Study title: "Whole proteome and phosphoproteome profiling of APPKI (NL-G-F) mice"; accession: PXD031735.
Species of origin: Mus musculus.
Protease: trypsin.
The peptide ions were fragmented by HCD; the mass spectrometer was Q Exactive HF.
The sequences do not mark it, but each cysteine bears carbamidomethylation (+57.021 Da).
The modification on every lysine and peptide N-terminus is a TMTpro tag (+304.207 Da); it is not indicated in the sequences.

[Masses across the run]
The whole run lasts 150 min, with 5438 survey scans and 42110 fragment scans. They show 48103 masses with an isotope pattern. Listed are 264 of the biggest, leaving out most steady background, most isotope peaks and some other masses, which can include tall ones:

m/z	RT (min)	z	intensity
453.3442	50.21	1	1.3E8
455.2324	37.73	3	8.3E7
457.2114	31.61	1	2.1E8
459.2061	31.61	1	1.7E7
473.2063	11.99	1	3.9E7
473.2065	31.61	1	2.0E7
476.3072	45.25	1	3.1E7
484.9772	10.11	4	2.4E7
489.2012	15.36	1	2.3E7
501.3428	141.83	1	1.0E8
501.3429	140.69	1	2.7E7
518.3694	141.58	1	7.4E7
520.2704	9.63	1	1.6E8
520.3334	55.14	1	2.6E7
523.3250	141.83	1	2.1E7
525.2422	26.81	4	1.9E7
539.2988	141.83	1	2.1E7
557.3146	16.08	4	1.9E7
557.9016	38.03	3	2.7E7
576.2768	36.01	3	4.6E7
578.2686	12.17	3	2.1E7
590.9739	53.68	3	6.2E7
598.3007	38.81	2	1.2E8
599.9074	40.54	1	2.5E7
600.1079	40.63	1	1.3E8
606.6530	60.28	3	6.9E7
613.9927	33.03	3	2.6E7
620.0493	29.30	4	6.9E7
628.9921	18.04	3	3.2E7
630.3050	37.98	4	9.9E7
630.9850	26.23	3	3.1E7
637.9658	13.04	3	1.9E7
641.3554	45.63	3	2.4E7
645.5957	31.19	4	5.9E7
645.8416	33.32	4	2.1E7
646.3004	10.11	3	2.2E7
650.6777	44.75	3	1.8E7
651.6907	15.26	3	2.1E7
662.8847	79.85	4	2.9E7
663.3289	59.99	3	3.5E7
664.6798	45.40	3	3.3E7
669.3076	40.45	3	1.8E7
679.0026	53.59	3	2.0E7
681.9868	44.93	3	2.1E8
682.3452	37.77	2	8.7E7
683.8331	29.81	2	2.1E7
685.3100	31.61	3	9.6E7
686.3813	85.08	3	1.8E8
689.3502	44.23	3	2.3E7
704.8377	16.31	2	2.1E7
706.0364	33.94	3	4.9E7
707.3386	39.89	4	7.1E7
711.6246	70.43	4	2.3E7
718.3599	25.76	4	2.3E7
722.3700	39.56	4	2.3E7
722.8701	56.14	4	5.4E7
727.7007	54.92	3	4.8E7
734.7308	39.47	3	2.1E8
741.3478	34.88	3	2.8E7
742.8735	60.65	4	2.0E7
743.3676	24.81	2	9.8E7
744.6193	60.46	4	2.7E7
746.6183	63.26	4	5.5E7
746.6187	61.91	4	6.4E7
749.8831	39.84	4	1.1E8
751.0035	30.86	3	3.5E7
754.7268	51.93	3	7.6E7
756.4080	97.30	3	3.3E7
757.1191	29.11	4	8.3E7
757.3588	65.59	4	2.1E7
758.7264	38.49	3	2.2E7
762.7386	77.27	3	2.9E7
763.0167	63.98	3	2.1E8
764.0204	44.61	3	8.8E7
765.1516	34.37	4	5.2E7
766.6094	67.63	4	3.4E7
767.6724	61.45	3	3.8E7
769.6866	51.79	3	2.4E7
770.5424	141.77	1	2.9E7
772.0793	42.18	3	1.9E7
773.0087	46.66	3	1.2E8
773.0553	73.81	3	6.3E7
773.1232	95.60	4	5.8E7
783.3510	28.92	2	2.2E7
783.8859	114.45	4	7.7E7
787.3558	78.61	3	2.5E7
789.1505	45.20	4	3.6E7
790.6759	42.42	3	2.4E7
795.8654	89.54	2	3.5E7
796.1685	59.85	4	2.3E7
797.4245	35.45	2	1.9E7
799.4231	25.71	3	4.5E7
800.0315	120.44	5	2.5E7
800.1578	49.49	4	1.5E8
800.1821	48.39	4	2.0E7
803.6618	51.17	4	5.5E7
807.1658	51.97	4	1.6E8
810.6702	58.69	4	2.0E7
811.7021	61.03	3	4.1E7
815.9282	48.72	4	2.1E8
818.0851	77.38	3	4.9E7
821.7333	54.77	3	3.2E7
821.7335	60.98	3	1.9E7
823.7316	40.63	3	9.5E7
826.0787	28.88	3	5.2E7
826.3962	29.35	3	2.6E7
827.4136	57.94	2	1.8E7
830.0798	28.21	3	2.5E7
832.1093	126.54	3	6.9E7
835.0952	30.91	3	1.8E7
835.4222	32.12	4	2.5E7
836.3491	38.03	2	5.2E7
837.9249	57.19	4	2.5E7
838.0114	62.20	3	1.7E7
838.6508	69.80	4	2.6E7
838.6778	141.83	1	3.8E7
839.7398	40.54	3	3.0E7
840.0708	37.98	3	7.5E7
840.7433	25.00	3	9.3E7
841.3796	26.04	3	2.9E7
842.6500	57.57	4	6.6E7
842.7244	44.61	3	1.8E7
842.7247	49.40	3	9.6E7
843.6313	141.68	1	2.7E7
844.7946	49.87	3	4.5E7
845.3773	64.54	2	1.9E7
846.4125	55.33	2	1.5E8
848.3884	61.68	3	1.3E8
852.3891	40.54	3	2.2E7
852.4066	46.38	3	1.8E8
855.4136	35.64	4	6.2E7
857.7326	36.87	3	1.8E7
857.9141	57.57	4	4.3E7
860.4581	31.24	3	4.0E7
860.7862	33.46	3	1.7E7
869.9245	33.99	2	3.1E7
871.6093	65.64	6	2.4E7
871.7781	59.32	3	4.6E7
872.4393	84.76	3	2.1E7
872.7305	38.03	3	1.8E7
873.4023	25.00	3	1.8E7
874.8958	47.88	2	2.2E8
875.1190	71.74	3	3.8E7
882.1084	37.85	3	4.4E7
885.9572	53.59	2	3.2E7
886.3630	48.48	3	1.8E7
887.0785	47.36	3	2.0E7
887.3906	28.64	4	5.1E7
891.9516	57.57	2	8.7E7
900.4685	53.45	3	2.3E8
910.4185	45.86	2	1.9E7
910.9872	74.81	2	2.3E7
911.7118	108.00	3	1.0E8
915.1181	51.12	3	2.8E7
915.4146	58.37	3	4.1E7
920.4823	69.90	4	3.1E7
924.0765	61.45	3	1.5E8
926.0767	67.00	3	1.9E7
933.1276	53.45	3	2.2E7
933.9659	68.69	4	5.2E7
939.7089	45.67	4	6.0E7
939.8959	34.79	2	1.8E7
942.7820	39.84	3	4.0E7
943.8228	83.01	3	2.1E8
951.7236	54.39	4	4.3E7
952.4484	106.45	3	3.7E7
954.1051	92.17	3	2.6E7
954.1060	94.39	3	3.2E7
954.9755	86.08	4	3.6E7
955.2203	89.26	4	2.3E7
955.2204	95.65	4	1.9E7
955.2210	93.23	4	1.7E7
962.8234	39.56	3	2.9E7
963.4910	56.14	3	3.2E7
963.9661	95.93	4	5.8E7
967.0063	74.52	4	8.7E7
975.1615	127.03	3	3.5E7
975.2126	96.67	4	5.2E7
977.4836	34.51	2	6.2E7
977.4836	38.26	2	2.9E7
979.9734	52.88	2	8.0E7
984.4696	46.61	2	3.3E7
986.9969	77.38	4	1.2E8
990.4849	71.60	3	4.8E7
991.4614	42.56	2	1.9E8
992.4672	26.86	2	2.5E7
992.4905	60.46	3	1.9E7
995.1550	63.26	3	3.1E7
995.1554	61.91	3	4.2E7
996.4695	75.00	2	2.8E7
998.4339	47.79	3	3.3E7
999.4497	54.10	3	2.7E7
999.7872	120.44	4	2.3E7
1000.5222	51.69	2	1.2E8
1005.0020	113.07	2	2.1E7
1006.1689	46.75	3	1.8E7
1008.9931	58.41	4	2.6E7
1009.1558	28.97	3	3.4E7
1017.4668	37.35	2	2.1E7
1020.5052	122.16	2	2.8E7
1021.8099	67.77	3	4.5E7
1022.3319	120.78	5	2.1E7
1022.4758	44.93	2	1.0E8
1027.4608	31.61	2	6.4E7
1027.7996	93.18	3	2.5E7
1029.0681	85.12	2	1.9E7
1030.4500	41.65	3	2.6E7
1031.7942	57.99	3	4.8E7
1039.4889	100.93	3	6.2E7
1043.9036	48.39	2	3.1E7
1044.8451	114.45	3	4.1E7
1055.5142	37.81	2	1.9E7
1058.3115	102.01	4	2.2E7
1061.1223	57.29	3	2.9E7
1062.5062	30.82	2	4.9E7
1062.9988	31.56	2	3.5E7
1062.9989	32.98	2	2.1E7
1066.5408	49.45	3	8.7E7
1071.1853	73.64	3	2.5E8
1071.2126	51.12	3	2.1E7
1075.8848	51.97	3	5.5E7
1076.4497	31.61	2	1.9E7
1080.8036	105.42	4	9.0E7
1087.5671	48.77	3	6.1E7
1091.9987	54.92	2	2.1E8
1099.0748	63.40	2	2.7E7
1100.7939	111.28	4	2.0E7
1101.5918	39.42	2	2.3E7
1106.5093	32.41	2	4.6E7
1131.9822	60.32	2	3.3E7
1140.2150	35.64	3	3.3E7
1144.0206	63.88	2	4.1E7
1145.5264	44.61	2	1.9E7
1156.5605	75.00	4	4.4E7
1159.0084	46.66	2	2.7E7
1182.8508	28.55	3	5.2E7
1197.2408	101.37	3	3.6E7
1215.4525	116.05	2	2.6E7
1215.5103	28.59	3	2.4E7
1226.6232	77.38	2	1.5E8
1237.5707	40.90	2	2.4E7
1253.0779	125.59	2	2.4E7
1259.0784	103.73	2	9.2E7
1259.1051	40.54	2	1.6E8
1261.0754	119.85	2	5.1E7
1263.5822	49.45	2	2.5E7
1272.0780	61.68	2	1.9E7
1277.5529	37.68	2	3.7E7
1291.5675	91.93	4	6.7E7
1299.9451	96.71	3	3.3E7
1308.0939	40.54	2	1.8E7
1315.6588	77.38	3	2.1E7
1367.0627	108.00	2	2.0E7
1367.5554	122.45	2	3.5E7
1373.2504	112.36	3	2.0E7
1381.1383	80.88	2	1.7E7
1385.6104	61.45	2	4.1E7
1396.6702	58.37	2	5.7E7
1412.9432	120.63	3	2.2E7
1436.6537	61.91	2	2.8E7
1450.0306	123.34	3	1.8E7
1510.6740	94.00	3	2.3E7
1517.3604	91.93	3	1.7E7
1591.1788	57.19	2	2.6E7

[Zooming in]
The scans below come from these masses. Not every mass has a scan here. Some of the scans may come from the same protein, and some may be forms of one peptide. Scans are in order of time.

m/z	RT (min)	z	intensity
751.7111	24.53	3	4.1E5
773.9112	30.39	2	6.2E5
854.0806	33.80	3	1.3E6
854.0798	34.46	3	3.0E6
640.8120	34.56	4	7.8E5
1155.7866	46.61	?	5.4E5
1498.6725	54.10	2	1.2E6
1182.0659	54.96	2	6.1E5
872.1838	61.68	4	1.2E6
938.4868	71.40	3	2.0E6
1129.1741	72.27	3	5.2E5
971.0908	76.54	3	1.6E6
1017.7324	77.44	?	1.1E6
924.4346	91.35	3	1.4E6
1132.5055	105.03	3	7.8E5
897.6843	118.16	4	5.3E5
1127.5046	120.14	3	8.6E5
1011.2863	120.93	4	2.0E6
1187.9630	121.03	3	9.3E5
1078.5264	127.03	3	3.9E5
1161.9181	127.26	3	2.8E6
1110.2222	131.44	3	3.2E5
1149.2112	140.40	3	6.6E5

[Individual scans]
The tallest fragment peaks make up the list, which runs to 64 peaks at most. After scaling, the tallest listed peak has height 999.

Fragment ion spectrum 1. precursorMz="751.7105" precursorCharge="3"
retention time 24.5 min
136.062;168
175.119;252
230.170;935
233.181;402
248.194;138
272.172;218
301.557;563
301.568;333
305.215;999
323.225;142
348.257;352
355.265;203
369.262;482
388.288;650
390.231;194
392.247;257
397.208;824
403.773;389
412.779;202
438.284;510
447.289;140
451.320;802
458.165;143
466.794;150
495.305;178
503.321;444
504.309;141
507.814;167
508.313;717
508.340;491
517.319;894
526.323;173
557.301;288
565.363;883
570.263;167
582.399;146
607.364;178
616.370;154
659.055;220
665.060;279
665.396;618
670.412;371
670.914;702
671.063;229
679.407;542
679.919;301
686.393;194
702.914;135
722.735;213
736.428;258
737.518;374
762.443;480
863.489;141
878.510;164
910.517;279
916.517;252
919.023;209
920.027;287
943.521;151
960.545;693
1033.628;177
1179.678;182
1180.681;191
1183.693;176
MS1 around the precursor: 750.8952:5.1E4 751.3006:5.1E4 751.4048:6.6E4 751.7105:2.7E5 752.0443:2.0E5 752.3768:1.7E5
Suggested sequence: KS(ph)SGTPT(ph)M(ox)NGGK
Confidence in the match: doubtful, 30%
Lower-ranked matches: KSS(ph)GTPT(ph)M(ox)NGGK - doubtful, 30%; KSSGT(ph)PT(ph)M(ox)NGGK - doubtful, 15%; KSS(ph)GT(ph)PTM(ox)NGGK - doubtful, 10%
Localization is not certain.
Source protein: Fibroblast growth factor 12 (Fgf12, P61329)
Assignments, assuming the first:
451.320 y1
508.340 y2
565.363 y3
679.407 y4
737.518 b1
369.262 b1^2+
762.443 y5-CH4SO
403.773 b2-H3PO4^2+
447.289 b3-H3PO4^2+
526.323 b5-H3PO4^2+
305.215 cleaved tag

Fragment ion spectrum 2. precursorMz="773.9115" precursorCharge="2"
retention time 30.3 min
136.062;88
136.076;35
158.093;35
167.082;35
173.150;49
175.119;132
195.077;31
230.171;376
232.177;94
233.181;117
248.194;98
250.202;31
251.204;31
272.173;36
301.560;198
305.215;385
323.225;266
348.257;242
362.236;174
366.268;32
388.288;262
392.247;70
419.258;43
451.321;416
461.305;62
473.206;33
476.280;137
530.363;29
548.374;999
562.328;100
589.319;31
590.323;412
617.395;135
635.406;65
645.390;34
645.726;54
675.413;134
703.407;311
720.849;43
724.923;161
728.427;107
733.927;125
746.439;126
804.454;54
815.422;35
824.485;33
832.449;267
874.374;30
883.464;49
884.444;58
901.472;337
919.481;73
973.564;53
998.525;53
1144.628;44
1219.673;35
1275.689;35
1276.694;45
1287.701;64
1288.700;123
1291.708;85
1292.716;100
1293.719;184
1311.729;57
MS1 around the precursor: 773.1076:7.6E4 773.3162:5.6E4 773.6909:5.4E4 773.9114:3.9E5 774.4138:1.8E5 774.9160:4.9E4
Suggested sequence: GNNLES(ph)PK
Confidence in the match: confident, 99%
Lower-ranked matches: nothing close
Source protein: PDZ domain-containing protein 2 (Pdzd2, E9Q1M1)
Assignments:
451.321 y1
548.374 y2
362.236 b1
476.280 b2
590.323 b3
703.407 b4
832.449 b5
530.363 y2-H2O
617.395 y3-H3PO4
746.439 y4-H3PO4
973.564 y6-H3PO4
815.422 b5-NH3
901.472 b6-H3PO4
998.525 b7-H3PO4
562.328 a3
675.413 a4
804.454 a5
724.923 p-H3PO4^2+
305.215 cleaved tag

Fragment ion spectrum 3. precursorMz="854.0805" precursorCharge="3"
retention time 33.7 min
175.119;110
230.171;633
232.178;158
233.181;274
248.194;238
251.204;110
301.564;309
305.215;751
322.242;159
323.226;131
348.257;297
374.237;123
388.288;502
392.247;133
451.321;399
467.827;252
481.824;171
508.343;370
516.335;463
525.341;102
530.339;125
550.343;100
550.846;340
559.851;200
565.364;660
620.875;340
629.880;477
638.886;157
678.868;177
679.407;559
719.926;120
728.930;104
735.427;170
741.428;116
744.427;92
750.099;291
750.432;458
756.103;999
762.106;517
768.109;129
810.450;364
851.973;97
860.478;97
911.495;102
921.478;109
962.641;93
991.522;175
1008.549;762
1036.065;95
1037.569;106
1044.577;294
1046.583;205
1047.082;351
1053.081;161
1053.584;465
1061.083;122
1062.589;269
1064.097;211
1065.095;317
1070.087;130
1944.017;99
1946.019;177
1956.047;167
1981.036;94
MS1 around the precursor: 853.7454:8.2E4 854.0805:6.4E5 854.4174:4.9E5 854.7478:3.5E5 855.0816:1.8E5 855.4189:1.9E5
Suggested sequence: not identified

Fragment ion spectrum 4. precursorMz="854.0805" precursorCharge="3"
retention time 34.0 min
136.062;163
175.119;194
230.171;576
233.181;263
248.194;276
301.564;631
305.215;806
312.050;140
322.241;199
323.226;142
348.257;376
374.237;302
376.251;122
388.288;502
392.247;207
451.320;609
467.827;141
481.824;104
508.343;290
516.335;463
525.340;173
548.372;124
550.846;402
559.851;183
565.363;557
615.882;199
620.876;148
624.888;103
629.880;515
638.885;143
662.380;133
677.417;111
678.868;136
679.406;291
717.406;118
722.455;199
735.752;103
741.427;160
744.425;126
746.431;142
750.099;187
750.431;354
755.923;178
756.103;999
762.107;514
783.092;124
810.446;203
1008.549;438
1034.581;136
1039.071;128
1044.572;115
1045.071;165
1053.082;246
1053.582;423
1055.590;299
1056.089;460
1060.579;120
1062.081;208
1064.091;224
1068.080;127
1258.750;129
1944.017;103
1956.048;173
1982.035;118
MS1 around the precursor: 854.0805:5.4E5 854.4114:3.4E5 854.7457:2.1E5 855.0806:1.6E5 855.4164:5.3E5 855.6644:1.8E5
Suggested sequence: S(ph)RKSS(ph)GT(ph)PTMNGGK
Confidence in the match: tentative, 55%
Lower-ranked matches: SRKS(ph)S(ph)GT(ph)PTMNGGK - doubtful, 25%
Localization is not certain.
Source protein: Fibroblast growth factor 12 (Fgf12, P61329), if the peptide is right
Assignments, assuming the first:
451.320 y1
508.343 y2
565.363 y3
679.406 y4
810.446 y5
1008.549 y7
662.380 y4-NH3
481.824 b3-H3PO4^2+
525.340 b4-H3PO4^2+
305.215 cleaved tag

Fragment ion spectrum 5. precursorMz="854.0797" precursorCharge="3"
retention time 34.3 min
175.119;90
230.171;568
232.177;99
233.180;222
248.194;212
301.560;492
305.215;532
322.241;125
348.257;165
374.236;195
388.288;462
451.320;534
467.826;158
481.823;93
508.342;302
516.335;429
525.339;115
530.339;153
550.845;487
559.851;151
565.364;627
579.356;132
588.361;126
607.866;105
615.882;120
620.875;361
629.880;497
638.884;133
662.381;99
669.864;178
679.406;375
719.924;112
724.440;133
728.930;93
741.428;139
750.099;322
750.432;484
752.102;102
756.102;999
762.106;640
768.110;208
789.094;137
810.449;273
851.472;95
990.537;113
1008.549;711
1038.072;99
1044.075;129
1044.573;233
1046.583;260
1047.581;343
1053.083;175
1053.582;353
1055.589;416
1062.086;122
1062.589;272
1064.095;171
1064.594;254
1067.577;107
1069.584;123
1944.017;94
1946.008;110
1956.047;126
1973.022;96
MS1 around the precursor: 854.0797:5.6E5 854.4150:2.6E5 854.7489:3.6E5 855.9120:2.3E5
Suggested sequence: S(ph)RKSS(ph)GT(ph)PTMNGGK
Confidence in the match: fairly confident, 90%
Lower-ranked matches: nothing close
Source protein: Fibroblast growth factor 12 (Fgf12, P61329)
Assignments:
451.320 y1
508.342 y2
565.364 y3
679.406 y4
810.449 y5
1008.549 y7
662.381 y4-NH3
990.537 y7-H2O
530.339 b2-H3PO4
481.823 b3-H3PO4^2+
525.339 b4-H3PO4^2+
305.215 cleaved tag

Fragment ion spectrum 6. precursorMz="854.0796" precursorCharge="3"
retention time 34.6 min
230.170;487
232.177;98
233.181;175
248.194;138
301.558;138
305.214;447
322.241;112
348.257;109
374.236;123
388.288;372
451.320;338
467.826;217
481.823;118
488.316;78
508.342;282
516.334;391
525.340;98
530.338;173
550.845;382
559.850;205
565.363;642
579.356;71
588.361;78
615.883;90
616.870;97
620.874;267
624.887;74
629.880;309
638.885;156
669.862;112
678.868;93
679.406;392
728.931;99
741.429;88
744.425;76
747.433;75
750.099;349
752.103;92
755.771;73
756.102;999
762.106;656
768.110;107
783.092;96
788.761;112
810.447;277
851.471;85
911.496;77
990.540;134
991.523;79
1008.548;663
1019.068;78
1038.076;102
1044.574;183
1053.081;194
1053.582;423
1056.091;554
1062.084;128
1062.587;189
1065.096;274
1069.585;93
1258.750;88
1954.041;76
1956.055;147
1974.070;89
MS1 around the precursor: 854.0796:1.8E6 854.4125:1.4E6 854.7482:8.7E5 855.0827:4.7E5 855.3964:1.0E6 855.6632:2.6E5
The same precursor as scan 5 and at about the same time. Recurring here: that scan's y1, y2, y3, y4, y5 and y7.
Suggested sequence: S(ph)RKSS(ph)GT(ph)PTMNGGK
Confidence in the match: fairly confident, 90%
Lower-ranked matches: nothing close
Source protein: Fibroblast growth factor 12 (Fgf12, P61329)
Assignments:
451.320 y1
508.342 y2
565.363 y3
679.406 y4
810.447 y5
911.496 y6
1008.548 y7
990.540 y7-H2O
991.523 y7-NH3
530.338 b2-H3PO4
481.823 b3-H3PO4^2+
525.340 b4-H3PO4^2+
305.214 cleaved tag

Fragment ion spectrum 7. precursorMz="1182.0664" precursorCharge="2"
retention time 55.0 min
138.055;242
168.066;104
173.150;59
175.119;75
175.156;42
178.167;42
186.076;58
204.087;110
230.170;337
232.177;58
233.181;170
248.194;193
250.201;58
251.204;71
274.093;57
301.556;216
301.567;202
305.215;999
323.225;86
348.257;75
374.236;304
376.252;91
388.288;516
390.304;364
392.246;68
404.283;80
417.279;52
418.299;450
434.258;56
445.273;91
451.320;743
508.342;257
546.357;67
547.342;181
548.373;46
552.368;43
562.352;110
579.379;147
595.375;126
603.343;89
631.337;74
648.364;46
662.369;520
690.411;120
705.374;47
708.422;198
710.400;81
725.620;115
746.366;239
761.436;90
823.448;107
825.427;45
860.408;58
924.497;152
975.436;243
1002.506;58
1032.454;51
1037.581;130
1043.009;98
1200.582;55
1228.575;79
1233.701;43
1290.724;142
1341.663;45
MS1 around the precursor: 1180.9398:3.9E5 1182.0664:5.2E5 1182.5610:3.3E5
Suggested sequence: S(ph)AGEDNDGPVLTDEQK
Confidence in the match: confident, 99%
Lower-ranked matches: nothing close
Source protein: ADP-ribosylation factor-like protein 6-interacting protein 4 (Arl6ip4, Q9JM93)
Assignments:
451.320 y1
579.379 y2
708.422 y3
823.448 y4
924.497 y5
1037.581 y6
1233.701 y8
1290.724 y9
562.352 y2-NH3
690.411 y3-H2O
445.273 b2-H3PO4
631.337 b4-H3PO4
746.366 b5-H3PO4
860.408 b6-H3PO4
975.436 b7-H3PO4
1032.454 b8-H3PO4
1228.575 b10-H3PO4
1341.663 b11-H3PO4
305.215 cleaved tag

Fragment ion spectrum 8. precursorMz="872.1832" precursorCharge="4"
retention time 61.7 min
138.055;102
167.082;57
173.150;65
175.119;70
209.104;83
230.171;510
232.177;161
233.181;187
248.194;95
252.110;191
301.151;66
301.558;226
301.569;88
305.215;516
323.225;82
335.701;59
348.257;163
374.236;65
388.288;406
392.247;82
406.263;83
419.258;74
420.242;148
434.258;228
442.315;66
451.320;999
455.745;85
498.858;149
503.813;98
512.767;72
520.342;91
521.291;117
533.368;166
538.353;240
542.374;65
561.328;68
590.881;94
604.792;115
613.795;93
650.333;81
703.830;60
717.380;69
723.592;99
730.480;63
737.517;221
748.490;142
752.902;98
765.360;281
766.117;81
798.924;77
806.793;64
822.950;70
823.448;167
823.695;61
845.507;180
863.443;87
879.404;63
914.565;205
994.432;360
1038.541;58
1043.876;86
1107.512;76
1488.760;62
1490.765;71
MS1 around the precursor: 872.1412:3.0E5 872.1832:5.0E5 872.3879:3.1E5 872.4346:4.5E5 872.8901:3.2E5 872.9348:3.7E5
Suggested sequence: ESEDNDLGKES(ph)EGEDS(ph)LKK
Confidence in the match: confident, 99%
Lower-ranked matches: nothing close
Source protein: 17S U2 SnRNP complex component HTATSF1 (Htatsf1, Q8BGC0)
Assignments:
451.320 y1
442.315 y2^2+
498.858 y3^2+
434.258 b1
521.291 b2
650.333 b3
765.360 b4
879.404 b5
994.432 b6
1107.512 b7
798.924 b9^2+
863.443 b10^2+
533.368 y4-H3PO4^2+
590.881 y5-H3PO4^2+
406.263 a1
305.215 cleaved tag

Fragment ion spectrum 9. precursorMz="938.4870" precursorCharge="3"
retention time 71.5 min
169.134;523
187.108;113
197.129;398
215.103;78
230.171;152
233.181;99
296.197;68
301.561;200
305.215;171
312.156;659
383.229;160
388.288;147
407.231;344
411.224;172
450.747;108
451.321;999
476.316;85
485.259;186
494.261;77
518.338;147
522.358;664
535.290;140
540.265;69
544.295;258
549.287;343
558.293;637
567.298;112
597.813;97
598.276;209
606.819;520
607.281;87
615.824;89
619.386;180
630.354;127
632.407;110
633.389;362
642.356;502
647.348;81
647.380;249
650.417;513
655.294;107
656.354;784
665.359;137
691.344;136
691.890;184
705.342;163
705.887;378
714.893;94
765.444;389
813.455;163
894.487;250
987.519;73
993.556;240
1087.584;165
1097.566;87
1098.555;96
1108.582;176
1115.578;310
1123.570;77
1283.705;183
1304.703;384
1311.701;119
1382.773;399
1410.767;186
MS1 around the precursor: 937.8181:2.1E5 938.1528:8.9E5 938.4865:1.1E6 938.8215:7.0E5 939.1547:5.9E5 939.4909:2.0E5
Suggested sequence: GREPS(ph)SSQPVVPVDVEDQAK at M+1
Confidence in the match: fairly confident, 95%
Lower-ranked matches: nothing close
Source protein: Pre-B-cell leukemia transcription factor-interacting protein 1 (Pbxip1, Q3TVI8)
Assignments:
451.321 y1
522.358 y2
650.417 y3
765.444 y4
383.229 y4^2+
894.487 y5
993.556 y6
1108.582 y7
1304.703 y9
518.338 b2
647.380 b3
607.281 b8^2+
705.342 b10^2+
632.407 y3-H2O
633.389 y3-NH3
630.354 b3-NH3
813.455 b5-H3PO4
407.231 b5-H3PO4^2+
450.747 b6-H3PO4^2+
987.519 b7-H3PO4
494.261 b7-H3PO4^2+
1115.578 b8-H3PO4
558.293 b8-H3PO4^2+
598.276 b8-H2O^2+
606.819 b9-H3PO4^2+
1311.701 b10-H3PO4
656.354 b10-H3PO4^2+
1410.767 b11-H3PO4
705.887 b11-H3PO4^2+
619.386 a3
169.134 int. PV-CO
187.108 int. VD-CO
197.129 int. PV
215.103 int. VD
296.197 int. PVV
312.156 int. PVD
411.224 int. VPVD
540.265 int. PVDVE
655.294 int. PVDVED
305.215 cleaved tag

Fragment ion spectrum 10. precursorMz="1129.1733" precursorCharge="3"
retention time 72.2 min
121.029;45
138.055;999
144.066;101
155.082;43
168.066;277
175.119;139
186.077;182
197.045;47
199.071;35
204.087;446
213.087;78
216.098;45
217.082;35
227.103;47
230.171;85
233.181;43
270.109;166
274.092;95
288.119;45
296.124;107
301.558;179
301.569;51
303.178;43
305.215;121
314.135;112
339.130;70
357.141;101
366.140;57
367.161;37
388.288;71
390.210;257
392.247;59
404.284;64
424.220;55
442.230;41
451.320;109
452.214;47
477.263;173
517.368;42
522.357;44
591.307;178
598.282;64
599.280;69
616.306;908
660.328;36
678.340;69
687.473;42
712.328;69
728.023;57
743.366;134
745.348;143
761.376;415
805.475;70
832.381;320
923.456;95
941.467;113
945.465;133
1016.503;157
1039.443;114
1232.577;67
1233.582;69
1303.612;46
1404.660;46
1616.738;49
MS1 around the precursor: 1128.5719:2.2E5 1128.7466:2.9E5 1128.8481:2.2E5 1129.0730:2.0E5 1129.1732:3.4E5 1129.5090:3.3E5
Suggested sequence: GDGGST(ph)PTPGDSLQNPDTASEALSEPESQR at M+1
Confidence in the match: leaning, 80%
Lower-ranked matches: GDGGST(ph)PTPGDSLQN(deam)PDTASEALSEPESQR - doubtful, 5%; GDGGSTPT(ph)PGDSLQNPDTASEALSEPESQR at M+1 - doubtful, 5%
Source protein: Mitoguardin 2 (Miga2, Q8BK03)
Assignments, assuming the first:
175.119 y1
303.178 y2
390.210 y3
616.306 y5
745.348 y6
832.381 y7
945.465 y8
1016.503 y9
1232.577 y11
1303.612 y12
1404.660 y13
1616.738 y15
477.263 b2
591.307 b4
678.340 b5
599.280 y5-NH3
660.328 b5-H2O
761.376 b6-H3PO4
1039.443 b8-H2O
155.082 int. PG
199.071 int. DT-H2O
213.087 int. PD
216.098 int. SQ
217.082 int. DT
227.103 int. EP
270.109 int. PGD
288.119 int. DTA
296.124 int. PDT-H2O
314.135 int. PDT
357.141 int. PGDS
598.282 int. PGDSLQ
305.215 cleaved tag
1233.582 y11 iso1

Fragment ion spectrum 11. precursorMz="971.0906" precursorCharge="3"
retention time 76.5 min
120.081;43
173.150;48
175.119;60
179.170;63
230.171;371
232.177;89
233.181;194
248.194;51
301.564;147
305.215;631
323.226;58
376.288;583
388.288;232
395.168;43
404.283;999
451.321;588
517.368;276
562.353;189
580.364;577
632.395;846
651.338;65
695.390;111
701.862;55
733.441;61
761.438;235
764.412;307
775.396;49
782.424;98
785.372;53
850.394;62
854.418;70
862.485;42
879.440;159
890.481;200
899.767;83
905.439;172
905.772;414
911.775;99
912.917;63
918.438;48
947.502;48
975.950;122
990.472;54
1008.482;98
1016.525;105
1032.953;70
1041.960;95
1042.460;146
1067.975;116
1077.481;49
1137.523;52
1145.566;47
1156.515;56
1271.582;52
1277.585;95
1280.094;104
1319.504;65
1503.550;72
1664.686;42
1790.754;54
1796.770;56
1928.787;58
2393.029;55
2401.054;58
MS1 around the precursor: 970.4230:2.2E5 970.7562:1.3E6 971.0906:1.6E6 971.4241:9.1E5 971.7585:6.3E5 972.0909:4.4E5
Suggested sequence: VLDEEGS(ph)EREFEEDS(ph)DEK at M+1
Confidence in the match: confident, 99%
Lower-ranked matches: nothing close
Source protein: 17S U2 SnRNP complex component HTATSF1 (Htatsf1, Q8BGC0)
Assignments:
451.321 y1
580.364 y2
695.390 y3
1796.770 y11
404.283 b1
517.368 b2
632.395 b3
761.438 b4
890.481 b5
947.502 b6
562.353 y2-H2O
764.412 y4-H3PO4
879.440 y5-H3PO4
1008.482 y6-H3PO4
1137.523 y7-H3PO4
785.372 y10-H3PO4^2+
1016.525 b7-H3PO4
1145.566 b8-H3PO4
651.338 b9-H3PO4^2+
918.438 b13-H3PO4^2+
975.950 b14-H3PO4^2+
376.288 a1
733.441 a4
862.485 a5
120.081 imm(F)
305.215 cleaved tag

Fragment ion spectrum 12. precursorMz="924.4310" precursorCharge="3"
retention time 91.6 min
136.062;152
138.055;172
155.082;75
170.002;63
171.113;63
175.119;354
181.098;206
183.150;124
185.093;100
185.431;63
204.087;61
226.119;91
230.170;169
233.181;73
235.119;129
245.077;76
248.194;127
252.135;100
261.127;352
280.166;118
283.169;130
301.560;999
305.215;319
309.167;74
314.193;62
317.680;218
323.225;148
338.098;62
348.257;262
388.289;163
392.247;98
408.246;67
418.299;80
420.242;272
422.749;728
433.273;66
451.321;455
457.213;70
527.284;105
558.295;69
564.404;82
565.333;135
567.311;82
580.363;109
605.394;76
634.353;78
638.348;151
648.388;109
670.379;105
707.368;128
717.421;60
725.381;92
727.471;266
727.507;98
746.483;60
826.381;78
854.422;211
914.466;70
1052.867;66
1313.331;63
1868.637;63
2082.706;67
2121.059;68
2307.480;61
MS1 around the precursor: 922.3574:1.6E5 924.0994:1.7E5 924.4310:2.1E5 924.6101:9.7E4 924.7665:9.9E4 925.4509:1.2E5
Suggested sequence: no confident match

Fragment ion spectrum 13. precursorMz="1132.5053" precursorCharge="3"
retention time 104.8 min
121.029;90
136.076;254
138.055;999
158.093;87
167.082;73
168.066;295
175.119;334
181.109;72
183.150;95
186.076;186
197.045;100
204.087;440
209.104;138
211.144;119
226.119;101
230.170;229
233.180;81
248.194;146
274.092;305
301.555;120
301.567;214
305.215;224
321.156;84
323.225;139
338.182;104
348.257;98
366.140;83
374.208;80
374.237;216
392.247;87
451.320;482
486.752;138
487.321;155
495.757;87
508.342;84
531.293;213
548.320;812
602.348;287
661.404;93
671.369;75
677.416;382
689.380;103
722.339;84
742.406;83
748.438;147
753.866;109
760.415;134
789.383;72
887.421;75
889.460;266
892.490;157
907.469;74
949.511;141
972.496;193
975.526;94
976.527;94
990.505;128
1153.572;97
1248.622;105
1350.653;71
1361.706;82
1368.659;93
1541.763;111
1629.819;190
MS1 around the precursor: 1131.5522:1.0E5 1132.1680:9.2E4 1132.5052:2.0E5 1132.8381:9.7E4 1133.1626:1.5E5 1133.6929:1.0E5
Suggested sequence: S(ph)LDSAETYSQHAQSLDGT(ph)M(ox)GSSIPLYR at M+1
Confidence in the match: doubtful, 35%
Lower-ranked matches: S(ph)LDSAETYSQHAQS(ph)LDGTM(ox)GSSIPLYR at M+1 - doubtful, 35%; SLDS(ph)AETYSQHAQS(ph)LDGTM(ox)GSSIPLYR at M+1 - doubtful, 10%; SLDS(ph)AETYSQHAQSLDGT(ph)M(ox)GSSIPLYR at M+1 - doubtful, 5%
Localization is not certain.
Source protein: Sorbin and SH3 domain-containing protein 2 (Sorbs2, Q3UTJ2), if the peptide is right
Assignments, assuming the first:
175.119 y1
338.182 y2
548.320 y4
661.404 y5
748.438 y6
892.490 y8
158.093 y1-NH3
321.156 y2-NH3
531.293 y4-NH3
975.526 y9-CH4SO
487.321 b2-H3PO4
602.348 b3-H3PO4
689.380 b4-H3PO4
760.415 b5-H3PO4
889.460 b6-H3PO4
990.505 b7-H3PO4
1153.572 b8-H3PO4
1368.659 b10-H3PO4
374.208 int. PLY
136.076 imm(Y)
305.215 cleaved tag
976.527 y9-CH4SO iso1

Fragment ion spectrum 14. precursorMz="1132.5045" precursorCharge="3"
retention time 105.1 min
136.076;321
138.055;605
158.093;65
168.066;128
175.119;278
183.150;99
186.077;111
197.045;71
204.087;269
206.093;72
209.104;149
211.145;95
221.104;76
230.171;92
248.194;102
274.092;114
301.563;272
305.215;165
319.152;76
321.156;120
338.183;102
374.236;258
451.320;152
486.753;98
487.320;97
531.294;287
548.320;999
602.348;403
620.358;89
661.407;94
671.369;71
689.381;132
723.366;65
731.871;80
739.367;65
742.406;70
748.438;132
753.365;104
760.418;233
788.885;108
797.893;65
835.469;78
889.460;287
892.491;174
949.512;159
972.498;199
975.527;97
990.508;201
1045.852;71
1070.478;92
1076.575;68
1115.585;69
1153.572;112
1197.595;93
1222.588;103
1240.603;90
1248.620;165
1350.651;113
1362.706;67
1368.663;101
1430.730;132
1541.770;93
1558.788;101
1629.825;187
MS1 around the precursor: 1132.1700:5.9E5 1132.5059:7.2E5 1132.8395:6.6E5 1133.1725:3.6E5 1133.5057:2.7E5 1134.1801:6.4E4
Suggested sequence: S(ph)LDSAETYSQHAQS(ph)LDGTM(ox)GSSIPLYR at M+1
Confidence in the match: leaning, 80%
Lower-ranked matches: SLDS(ph)AETYSQHAQS(ph)LDGTM(ox)GSSIPLYR at M+1 - doubtful, 15%
Localization is not certain.
Source protein: Sorbin and SH3 domain-containing protein 2 (Sorbs2, Q3UTJ2)
Assignments, assuming the first:
175.119 y1
338.183 y2
548.320 y4
661.407 y5
748.438 y6
835.469 y7
892.491 y8
1197.595 y11
158.093 y1-NH3
321.156 y2-NH3
531.294 y4-NH3
975.527 y9-CH4SO
1076.575 y10-CH4SO
1248.620 y12-CH4SO
487.320 b2-H3PO4
602.348 b3-H3PO4
689.381 b4-H3PO4
760.418 b5-H3PO4
889.460 b6-H3PO4
990.508 b7-H3PO4
1070.478 b7-H2O
1153.572 b8-H3PO4
1240.603 b9-H3PO4
1368.663 b10-H3PO4
753.365 b11-H3PO4^2+
788.885 b12-H3PO4^2+
183.150 int. IP-CO
209.104 int. HA
211.145 int. IP
136.076 imm(Y)
305.215 cleaved tag

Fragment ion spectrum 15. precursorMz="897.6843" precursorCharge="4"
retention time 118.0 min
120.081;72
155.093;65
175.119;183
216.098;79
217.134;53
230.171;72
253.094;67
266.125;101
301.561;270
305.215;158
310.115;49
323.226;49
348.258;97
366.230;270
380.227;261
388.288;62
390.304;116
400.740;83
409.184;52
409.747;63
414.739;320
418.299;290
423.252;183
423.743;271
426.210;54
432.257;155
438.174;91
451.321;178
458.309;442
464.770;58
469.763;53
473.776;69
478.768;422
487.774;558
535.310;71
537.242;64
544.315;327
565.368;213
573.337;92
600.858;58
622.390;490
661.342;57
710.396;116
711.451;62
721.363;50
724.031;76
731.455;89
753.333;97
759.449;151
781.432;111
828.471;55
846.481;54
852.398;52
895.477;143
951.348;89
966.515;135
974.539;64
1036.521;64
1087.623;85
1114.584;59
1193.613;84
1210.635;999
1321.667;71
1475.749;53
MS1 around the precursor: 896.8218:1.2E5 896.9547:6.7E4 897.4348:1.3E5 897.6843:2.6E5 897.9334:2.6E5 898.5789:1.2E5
Suggested sequence: LFGHSQLLQS(ph)DDDVGDHQPFANAHDVLAR at M+1
Confidence in the match: confident, 98%
Lower-ranked matches: nothing close
Source protein: Transmembrane protein 9B (Tmem9b, Q9JJR8)
Assignments:
175.119 y1
458.309 y4
573.337 y5
710.396 y6
781.432 y7
895.477 y8
966.515 y9
1210.635 y11
1475.749 y13
418.299 b1
565.368 b2
622.390 b3
759.449 b4
380.227 b4^2+
846.481 b5
423.743 b5^2+
974.539 b6
487.774 b6^2+
1087.623 b7
544.315 b7^2+
600.858 b8^2+
1193.613 y11-NH3
1321.667 y12-NH3
661.342 y12-NH3^2+
828.471 b5-H2O
414.739 b5-H2O^2+
478.768 b6-H2O^2+
535.310 b7-H2O^2+
390.304 a1
731.455 a4
216.098 int. SQ
253.094 int. DH
266.125 int. HQ
310.115 int. GDH
409.184 int. VGDH
438.174 int. GDHQ
120.081 imm(F)
305.215 cleaved tag

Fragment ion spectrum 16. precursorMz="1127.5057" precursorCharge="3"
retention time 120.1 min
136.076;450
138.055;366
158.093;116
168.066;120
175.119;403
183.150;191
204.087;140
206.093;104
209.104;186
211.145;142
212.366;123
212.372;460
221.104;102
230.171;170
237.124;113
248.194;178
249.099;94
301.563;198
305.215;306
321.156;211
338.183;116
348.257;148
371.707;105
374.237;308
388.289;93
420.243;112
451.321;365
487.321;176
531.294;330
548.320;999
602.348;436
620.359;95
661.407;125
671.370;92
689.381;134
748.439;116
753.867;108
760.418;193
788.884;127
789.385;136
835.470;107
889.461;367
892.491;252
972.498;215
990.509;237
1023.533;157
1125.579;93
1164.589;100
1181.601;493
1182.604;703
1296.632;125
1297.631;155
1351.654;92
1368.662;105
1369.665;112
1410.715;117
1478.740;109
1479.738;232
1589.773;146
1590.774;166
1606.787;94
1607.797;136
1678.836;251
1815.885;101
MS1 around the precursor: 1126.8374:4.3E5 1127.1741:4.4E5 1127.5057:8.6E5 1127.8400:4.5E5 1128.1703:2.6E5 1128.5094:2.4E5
Suggested sequence: S(ph)LDSAETYSQHAQS(ph)LDGTMGSSIPLYR at M+2
Confidence in the match: leaning, 80%
Lower-ranked matches: SLDS(ph)AETYSQHAQS(ph)LDGTMGSSIPLYR at M+2 - doubtful, 15%
Localization is not certain.
Source protein: Sorbin and SH3 domain-containing protein 2 (Sorbs2, Q3UTJ2)
Assignments, assuming the first:
175.119 y1
338.183 y2
548.320 y4
661.407 y5
748.439 y6
835.470 y7
892.491 y8
1023.533 y9
1181.601 y11
1296.632 y12
158.093 y1-NH3
321.156 y2-NH3
531.294 y4-NH3
1478.740 y14-H3PO4
1606.787 y15-H3PO4
487.321 b2-H3PO4
602.348 b3-H3PO4
689.381 b4-H3PO4
760.418 b5-H3PO4
889.461 b6-H3PO4
990.509 b7-H3PO4
1368.662 b10-H3PO4
788.884 b12-H3PO4^2+
183.150 int. IP-CO
209.104 int. HA
211.145 int. IP
136.076 imm(Y)
305.215 cleaved tag
789.385 b12-H3PO4^2+ iso1
1182.604 y11 iso1
1297.631 y12 iso1
1369.665 b10-H3PO4 iso1
1479.738 y14-H3PO4 iso1
1607.797 y15-H3PO4 iso1

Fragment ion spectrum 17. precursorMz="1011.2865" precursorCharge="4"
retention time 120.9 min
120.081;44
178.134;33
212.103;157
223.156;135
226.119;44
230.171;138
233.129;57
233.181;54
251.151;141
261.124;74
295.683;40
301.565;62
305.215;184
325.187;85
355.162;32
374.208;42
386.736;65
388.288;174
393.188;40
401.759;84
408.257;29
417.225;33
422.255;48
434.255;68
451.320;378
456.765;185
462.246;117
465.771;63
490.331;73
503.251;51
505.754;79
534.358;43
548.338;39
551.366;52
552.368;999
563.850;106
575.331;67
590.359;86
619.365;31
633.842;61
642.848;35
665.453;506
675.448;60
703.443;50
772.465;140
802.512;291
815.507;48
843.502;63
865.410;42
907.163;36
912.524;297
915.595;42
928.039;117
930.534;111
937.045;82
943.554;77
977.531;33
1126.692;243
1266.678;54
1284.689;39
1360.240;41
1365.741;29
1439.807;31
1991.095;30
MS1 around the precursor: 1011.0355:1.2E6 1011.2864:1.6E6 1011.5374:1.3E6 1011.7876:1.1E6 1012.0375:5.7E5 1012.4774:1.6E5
Suggested sequence: ERLS(ph)ASPQEVGKPYLES(ph)FQPNLHITK at M+1
Confidence in the match: leaning, 65%
Lower-ranked matches: ERLS(ph)ASPQEVGKPY(ph)LESFQPNLHITK at M+1 - doubtful, 35%
Localization is not certain.
Source protein: Reticulon-4 (Rtn4, Q99P72)
Assignments, assuming the first:
451.320 y1
552.368 y2
665.453 y3
802.512 y4
401.759 y4^2+
915.595 y5
1126.692 y7
563.850 y7^2+
434.255 b1
590.359 b2
295.683 b2^2+
703.443 b3
534.358 y2-H2O
619.365 y8-NH3^2+
772.465 b4-H3PO4
386.736 b4-H3PO4^2+
843.502 b5-H3PO4
422.255 b5-H3PO4^2+
930.534 b6-H3PO4
465.771 b6-H3PO4^2+
505.754 b6-H2O^2+
1284.689 b9-H3PO4
642.848 b9-H3PO4^2+
937.045 b12-H3PO4^2+
675.448 a3
212.103 int. PN
223.156 int. LH-CO
226.119 int. PQ
233.129 int. PY-CO
251.151 int. LH
261.124 int. PY
325.187 int. PNL
355.162 int. PQE
374.208 int. PYL
462.246 int. PNLH
490.331 int. GK
503.251 int. PYLE
575.331 int. PNLHI
943.554 int. PQEVGK
120.081 imm(F)
305.215 cleaved tag

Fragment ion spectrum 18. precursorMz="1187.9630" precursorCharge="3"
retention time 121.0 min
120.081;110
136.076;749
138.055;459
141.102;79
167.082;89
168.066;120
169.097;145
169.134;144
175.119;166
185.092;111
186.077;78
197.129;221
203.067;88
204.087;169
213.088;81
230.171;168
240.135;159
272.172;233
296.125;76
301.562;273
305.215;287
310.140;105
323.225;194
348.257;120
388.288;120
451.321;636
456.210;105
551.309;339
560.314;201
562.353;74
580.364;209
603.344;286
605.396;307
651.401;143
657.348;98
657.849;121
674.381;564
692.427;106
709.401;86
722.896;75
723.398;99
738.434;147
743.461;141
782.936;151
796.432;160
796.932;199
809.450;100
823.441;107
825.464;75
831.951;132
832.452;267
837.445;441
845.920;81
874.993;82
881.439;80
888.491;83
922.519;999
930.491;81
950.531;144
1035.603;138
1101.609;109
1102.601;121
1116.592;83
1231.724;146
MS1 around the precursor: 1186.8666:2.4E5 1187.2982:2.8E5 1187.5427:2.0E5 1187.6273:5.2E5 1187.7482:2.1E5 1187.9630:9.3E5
Suggested sequence: RRGS(ph)GSVDETLFALPAASEPVIPSSAEK at M+2
Confidence in the match: tentative, 55%
Lower-ranked matches: RRGSGS(ph)VDETLFALPAASEPVIPSSAEK at M+2 - doubtful, 20%; RRGSGSVDET(ph)LFALPAASEPVIPSSAEK at M+2 - doubtful, 20%
Localization is not certain.
Source protein: Reticulon-4 (Rtn4, Q99P72)
Assignments, assuming the first:
451.321 y1
580.364 y2
651.401 y3
738.434 y4
825.464 y5
922.519 y6
1035.603 y7
1231.724 y9
562.353 y2-H2O
743.461 b4-H3PO4
881.439 b5-NH3
1101.609 b8-H3PO4
551.309 b8-H3PO4^2+
722.896 b11-H3PO4^2+
796.432 b12-H3PO4^2+
831.951 b13-H3PO4^2+
888.491 b14-H3PO4^2+
240.135 int. PAA
456.210 int. PAASE
120.081 imm(F)
305.215 cleaved tag
723.398 b11-H3PO4^2+ iso1
796.932 b12-H3PO4^2+ iso1
832.452 b13-H3PO4^2+ iso1

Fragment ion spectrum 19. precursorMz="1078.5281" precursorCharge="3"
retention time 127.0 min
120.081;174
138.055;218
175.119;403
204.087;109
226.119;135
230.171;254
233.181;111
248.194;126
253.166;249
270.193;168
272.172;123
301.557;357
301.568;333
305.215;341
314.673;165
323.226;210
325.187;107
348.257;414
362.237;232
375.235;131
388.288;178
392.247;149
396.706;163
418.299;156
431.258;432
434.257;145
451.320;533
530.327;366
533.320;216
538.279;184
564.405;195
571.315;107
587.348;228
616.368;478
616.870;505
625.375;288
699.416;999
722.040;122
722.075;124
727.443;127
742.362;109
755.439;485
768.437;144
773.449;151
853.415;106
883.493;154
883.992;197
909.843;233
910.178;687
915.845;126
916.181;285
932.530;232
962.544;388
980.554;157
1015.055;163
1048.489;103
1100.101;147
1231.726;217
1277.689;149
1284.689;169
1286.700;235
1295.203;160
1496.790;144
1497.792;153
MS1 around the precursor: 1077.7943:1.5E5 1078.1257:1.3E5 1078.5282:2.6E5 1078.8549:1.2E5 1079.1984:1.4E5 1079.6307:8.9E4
Suggested sequence: EHGY(ph)LGNLSAVASTEGTIEETLNEASR at M+1
Confidence in the match: doubtful, 10%
Lower-ranked matches: EHGYLGNLS(ph)AVASTEGTIEETLNEASR at M+1 - doubtful, 10%; EHGYLGNLSAVASTEGT(ph)IEETLNEASR at M+1 - doubtful, 10%
Localization is not certain.
Source protein: Reticulon-4 (Rtn4, Q99P72), if the peptide is right
Assignments, assuming the first:
175.119 y1
1048.489 y9
434.257 b1
571.315 b2
314.673 b3^2+
305.215 cleaved tag

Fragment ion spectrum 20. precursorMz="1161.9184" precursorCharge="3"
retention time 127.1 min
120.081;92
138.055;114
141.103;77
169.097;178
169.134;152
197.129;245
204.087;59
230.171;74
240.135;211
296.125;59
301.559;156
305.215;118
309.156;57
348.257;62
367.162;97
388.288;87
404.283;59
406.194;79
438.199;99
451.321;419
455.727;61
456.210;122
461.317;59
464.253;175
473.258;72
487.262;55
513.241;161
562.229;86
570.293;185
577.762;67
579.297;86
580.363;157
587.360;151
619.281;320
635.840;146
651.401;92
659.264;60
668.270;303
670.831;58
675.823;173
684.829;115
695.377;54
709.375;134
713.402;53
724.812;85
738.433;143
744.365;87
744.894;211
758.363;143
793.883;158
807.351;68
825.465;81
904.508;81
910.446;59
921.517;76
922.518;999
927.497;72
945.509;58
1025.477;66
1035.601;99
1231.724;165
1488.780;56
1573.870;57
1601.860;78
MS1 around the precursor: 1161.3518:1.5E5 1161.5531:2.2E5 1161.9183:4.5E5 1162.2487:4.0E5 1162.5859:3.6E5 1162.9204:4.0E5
Suggested sequence: RGS(ph)GS(ph)VDETLFALPAASEPVIPSSAEK
Confidence in the match: confident, 99%
Lower-ranked matches: nothing close
Source protein: Reticulon-4 (Rtn4, Q99P72)
Assignments:
451.321 y1
580.363 y2
651.401 y3
738.433 y4
825.465 y5
922.518 y6
1035.601 y7
1231.724 y9
461.317 b1
562.229 b7^2+
807.351 b11^2+
904.508 y6-H2O
587.360 b3-H3PO4
406.194 b5-H3PO4^2+
910.446 b6-H3PO4
455.727 b6-H3PO4^2+
1025.477 b7-H3PO4
513.241 b7-H3PO4^2+
577.762 b8-H3PO4^2+
668.270 b9-H2O^2+
684.829 b10-H3PO4^2+
724.812 b10-H2O^2+
758.363 b11-H3PO4^2+
793.883 b12-H3PO4^2+
141.103 int. PA-CO
169.097 int. PA
169.134 int. PV-CO
197.129 int. PV
240.135 int. PAA
456.210 int. PAASE
120.081 imm(F)
305.215 cleaved tag

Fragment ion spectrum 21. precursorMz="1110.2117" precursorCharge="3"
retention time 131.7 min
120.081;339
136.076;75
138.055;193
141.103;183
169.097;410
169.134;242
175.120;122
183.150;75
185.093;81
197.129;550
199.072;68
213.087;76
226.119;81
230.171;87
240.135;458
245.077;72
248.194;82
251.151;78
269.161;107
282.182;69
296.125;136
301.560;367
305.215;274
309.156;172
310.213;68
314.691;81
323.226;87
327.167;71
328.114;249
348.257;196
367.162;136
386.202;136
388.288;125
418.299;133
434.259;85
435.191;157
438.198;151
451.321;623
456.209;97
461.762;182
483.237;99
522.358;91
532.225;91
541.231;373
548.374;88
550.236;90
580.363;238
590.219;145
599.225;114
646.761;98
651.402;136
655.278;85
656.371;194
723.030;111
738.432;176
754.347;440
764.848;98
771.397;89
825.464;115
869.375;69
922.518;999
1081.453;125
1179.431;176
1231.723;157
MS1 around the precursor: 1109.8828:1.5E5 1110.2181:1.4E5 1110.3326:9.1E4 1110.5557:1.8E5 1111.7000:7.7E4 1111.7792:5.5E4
Suggested sequence: GS(ph)GS(ph)VDETLFALPAASEPVIPSSAEK at M+1
Confidence in the match: fairly confident, 90%
Lower-ranked matches: nothing close
Source protein: Reticulon-4 (Rtn4, Q99P72)
Assignments:
451.321 y1
580.363 y2
651.402 y3
738.432 y4
825.464 y5
922.518 y6
461.762 y6^2+
1231.723 y9
655.278 b4-H3PO4
754.347 b5-H3PO4
869.375 b6-H3PO4
1179.431 b8-H2O
240.135 int. PAA
282.182 int. ALP
310.213 int. PVI
327.167 int. PAAS
456.209 int. PAASE
120.081 imm(F)
305.215 cleaved tag

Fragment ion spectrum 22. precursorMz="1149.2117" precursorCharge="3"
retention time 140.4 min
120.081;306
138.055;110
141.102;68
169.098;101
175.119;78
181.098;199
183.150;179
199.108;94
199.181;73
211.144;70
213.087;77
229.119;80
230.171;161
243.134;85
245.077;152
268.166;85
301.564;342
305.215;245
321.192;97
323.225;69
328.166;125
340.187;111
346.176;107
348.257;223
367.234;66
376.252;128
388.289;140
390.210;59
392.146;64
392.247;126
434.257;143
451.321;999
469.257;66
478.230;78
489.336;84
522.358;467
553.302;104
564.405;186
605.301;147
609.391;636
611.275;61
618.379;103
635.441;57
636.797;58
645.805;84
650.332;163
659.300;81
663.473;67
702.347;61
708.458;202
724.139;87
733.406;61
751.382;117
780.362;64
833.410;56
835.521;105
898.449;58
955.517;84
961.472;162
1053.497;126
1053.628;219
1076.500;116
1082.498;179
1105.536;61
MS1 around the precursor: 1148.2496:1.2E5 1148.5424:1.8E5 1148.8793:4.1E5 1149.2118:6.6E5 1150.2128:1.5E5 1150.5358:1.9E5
Suggested sequence: ESETFS(ph)DSS(ph)PIEIIDEFPTFVSAK at M+2
Confidence in the match: leaning, 65%
Lower-ranked matches: ESETFSDS(ph)S(ph)PIEIIDEFPTFVSAK at M+2 - doubtful, 15%; ESETFS(ph)DS(ph)SPIEIIDEFPTFVSAK at M+2 - doubtful, 10%
Localization is not certain.
Source protein: Reticulon-4 (Rtn4, Q99P72)
Assignments, assuming the first:
451.321 y1
522.358 y2
609.391 y3
708.458 y4
1053.628 y7
434.257 b1
650.332 b3
751.382 b4
898.449 b5
1082.498 b7-H3PO4
328.166 int. FPT-H2O
340.187 int. PIE
346.176 int. FPT
392.146 int. DEF
120.081 imm(F)
305.215 cleaved tag

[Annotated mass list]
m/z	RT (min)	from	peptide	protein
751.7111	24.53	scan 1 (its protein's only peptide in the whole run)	KS(ph)SGTPT(ph)M(ox)NGGK (site uncertain)	Fgf12 (rests on one peptide)
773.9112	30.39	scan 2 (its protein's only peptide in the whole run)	GNNLES(ph)PK	Pdzd2 (rests on one peptide)
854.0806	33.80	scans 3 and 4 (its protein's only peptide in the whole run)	S(ph)RKSS(ph)GT(ph)PTMNGGK (uncertain)	Fgf12, if the peptide is right (rests on one peptide)
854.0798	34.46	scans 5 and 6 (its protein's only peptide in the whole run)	S(ph)RKSS(ph)GT(ph)PTMNGGK	Fgf12 (rests on one peptide)
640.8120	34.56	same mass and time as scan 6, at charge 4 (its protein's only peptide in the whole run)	S(ph)RKSS(ph)GT(ph)PTMNGGK	Fgf12 (rests on one peptide)
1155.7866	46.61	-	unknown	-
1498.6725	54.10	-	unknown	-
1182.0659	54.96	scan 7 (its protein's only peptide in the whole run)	S(ph)AGEDNDGPVLTDEQK	Arl6ip4 (rests on one peptide)
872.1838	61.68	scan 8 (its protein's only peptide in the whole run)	ESEDNDLGKES(ph)EGEDS(ph)LKK	Htatsf1 (rests on one peptide)
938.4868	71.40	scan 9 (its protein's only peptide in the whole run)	GREPS(ph)SSQPVVPVDVEDQAK at M+1	Pbxip1 (rests on one peptide)
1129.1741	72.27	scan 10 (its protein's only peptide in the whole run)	GDGGST(ph)PTPGDSLQNPDTASEALSEPESQR at M+1 (modification uncertain)	Miga2 (rests on one peptide)
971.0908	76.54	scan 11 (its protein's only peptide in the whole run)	VLDEEGS(ph)EREFEEDS(ph)DEK at M+1	Htatsf1 (rests on one peptide)
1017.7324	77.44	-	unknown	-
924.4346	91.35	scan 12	unknown	-
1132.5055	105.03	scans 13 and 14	S(ph)LDSAETYSQHAQS(ph)LDGTM(ox)GSSIPLYR at M+1 (site uncertain)	Sorbs2
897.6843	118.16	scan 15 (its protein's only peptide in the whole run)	LFGHSQLLQS(ph)DDDVGDHQPFANAHDVLAR at M+1	Tmem9b (rests on one peptide)
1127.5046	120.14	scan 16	S(ph)LDSAETYSQHAQS(ph)LDGTMGSSIPLYR at M+2 (site uncertain)	Sorbs2
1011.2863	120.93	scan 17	ERLS(ph)ASPQEVGKPYLES(ph)FQPNLHITK at M+1 (site uncertain)	Rtn4
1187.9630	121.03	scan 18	RRGS(ph)GSVDETLFALPAASEPVIPSSAEK at M+2 (site uncertain)	Rtn4
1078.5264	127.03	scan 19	EHGY(ph)LGNLSAVASTEGTIEETLNEASR at M+1 (only a guess)	Rtn4, if the peptide is right
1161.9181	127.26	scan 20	RGS(ph)GS(ph)VDETLFALPAASEPVIPSSAEK	Rtn4
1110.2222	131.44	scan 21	GS(ph)GS(ph)VDETLFALPAASEPVIPSSAEK at M+1	Rtn4
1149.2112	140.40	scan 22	ESETFS(ph)DSS(ph)PIEIIDEFPTFVSAK at M+2 (site uncertain)	Rtn4

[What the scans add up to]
- Scans 1, 5 and 6: 2 peptides of Fibroblast growth factor 12 (Fgf12, P61329). These scans cover residues 223-236 of its 243 residues. Scan 4 may belong here too.
- Scans 8 and 11: 2 peptides of 17S U2 SnRNP complex component HTATSF1 (Htatsf1, Q8BGC0). These scans cover residues 518-536 and 607-624 of its 757 residues.
- Scans 17, 18, 20, 21 and 22: 5 peptides of Reticulon-4 (Rtn4, Q99P72). These scans cover residues 162-189, 763-788 and 831-854 of its 1162 residues. Scan 19 may belong here too.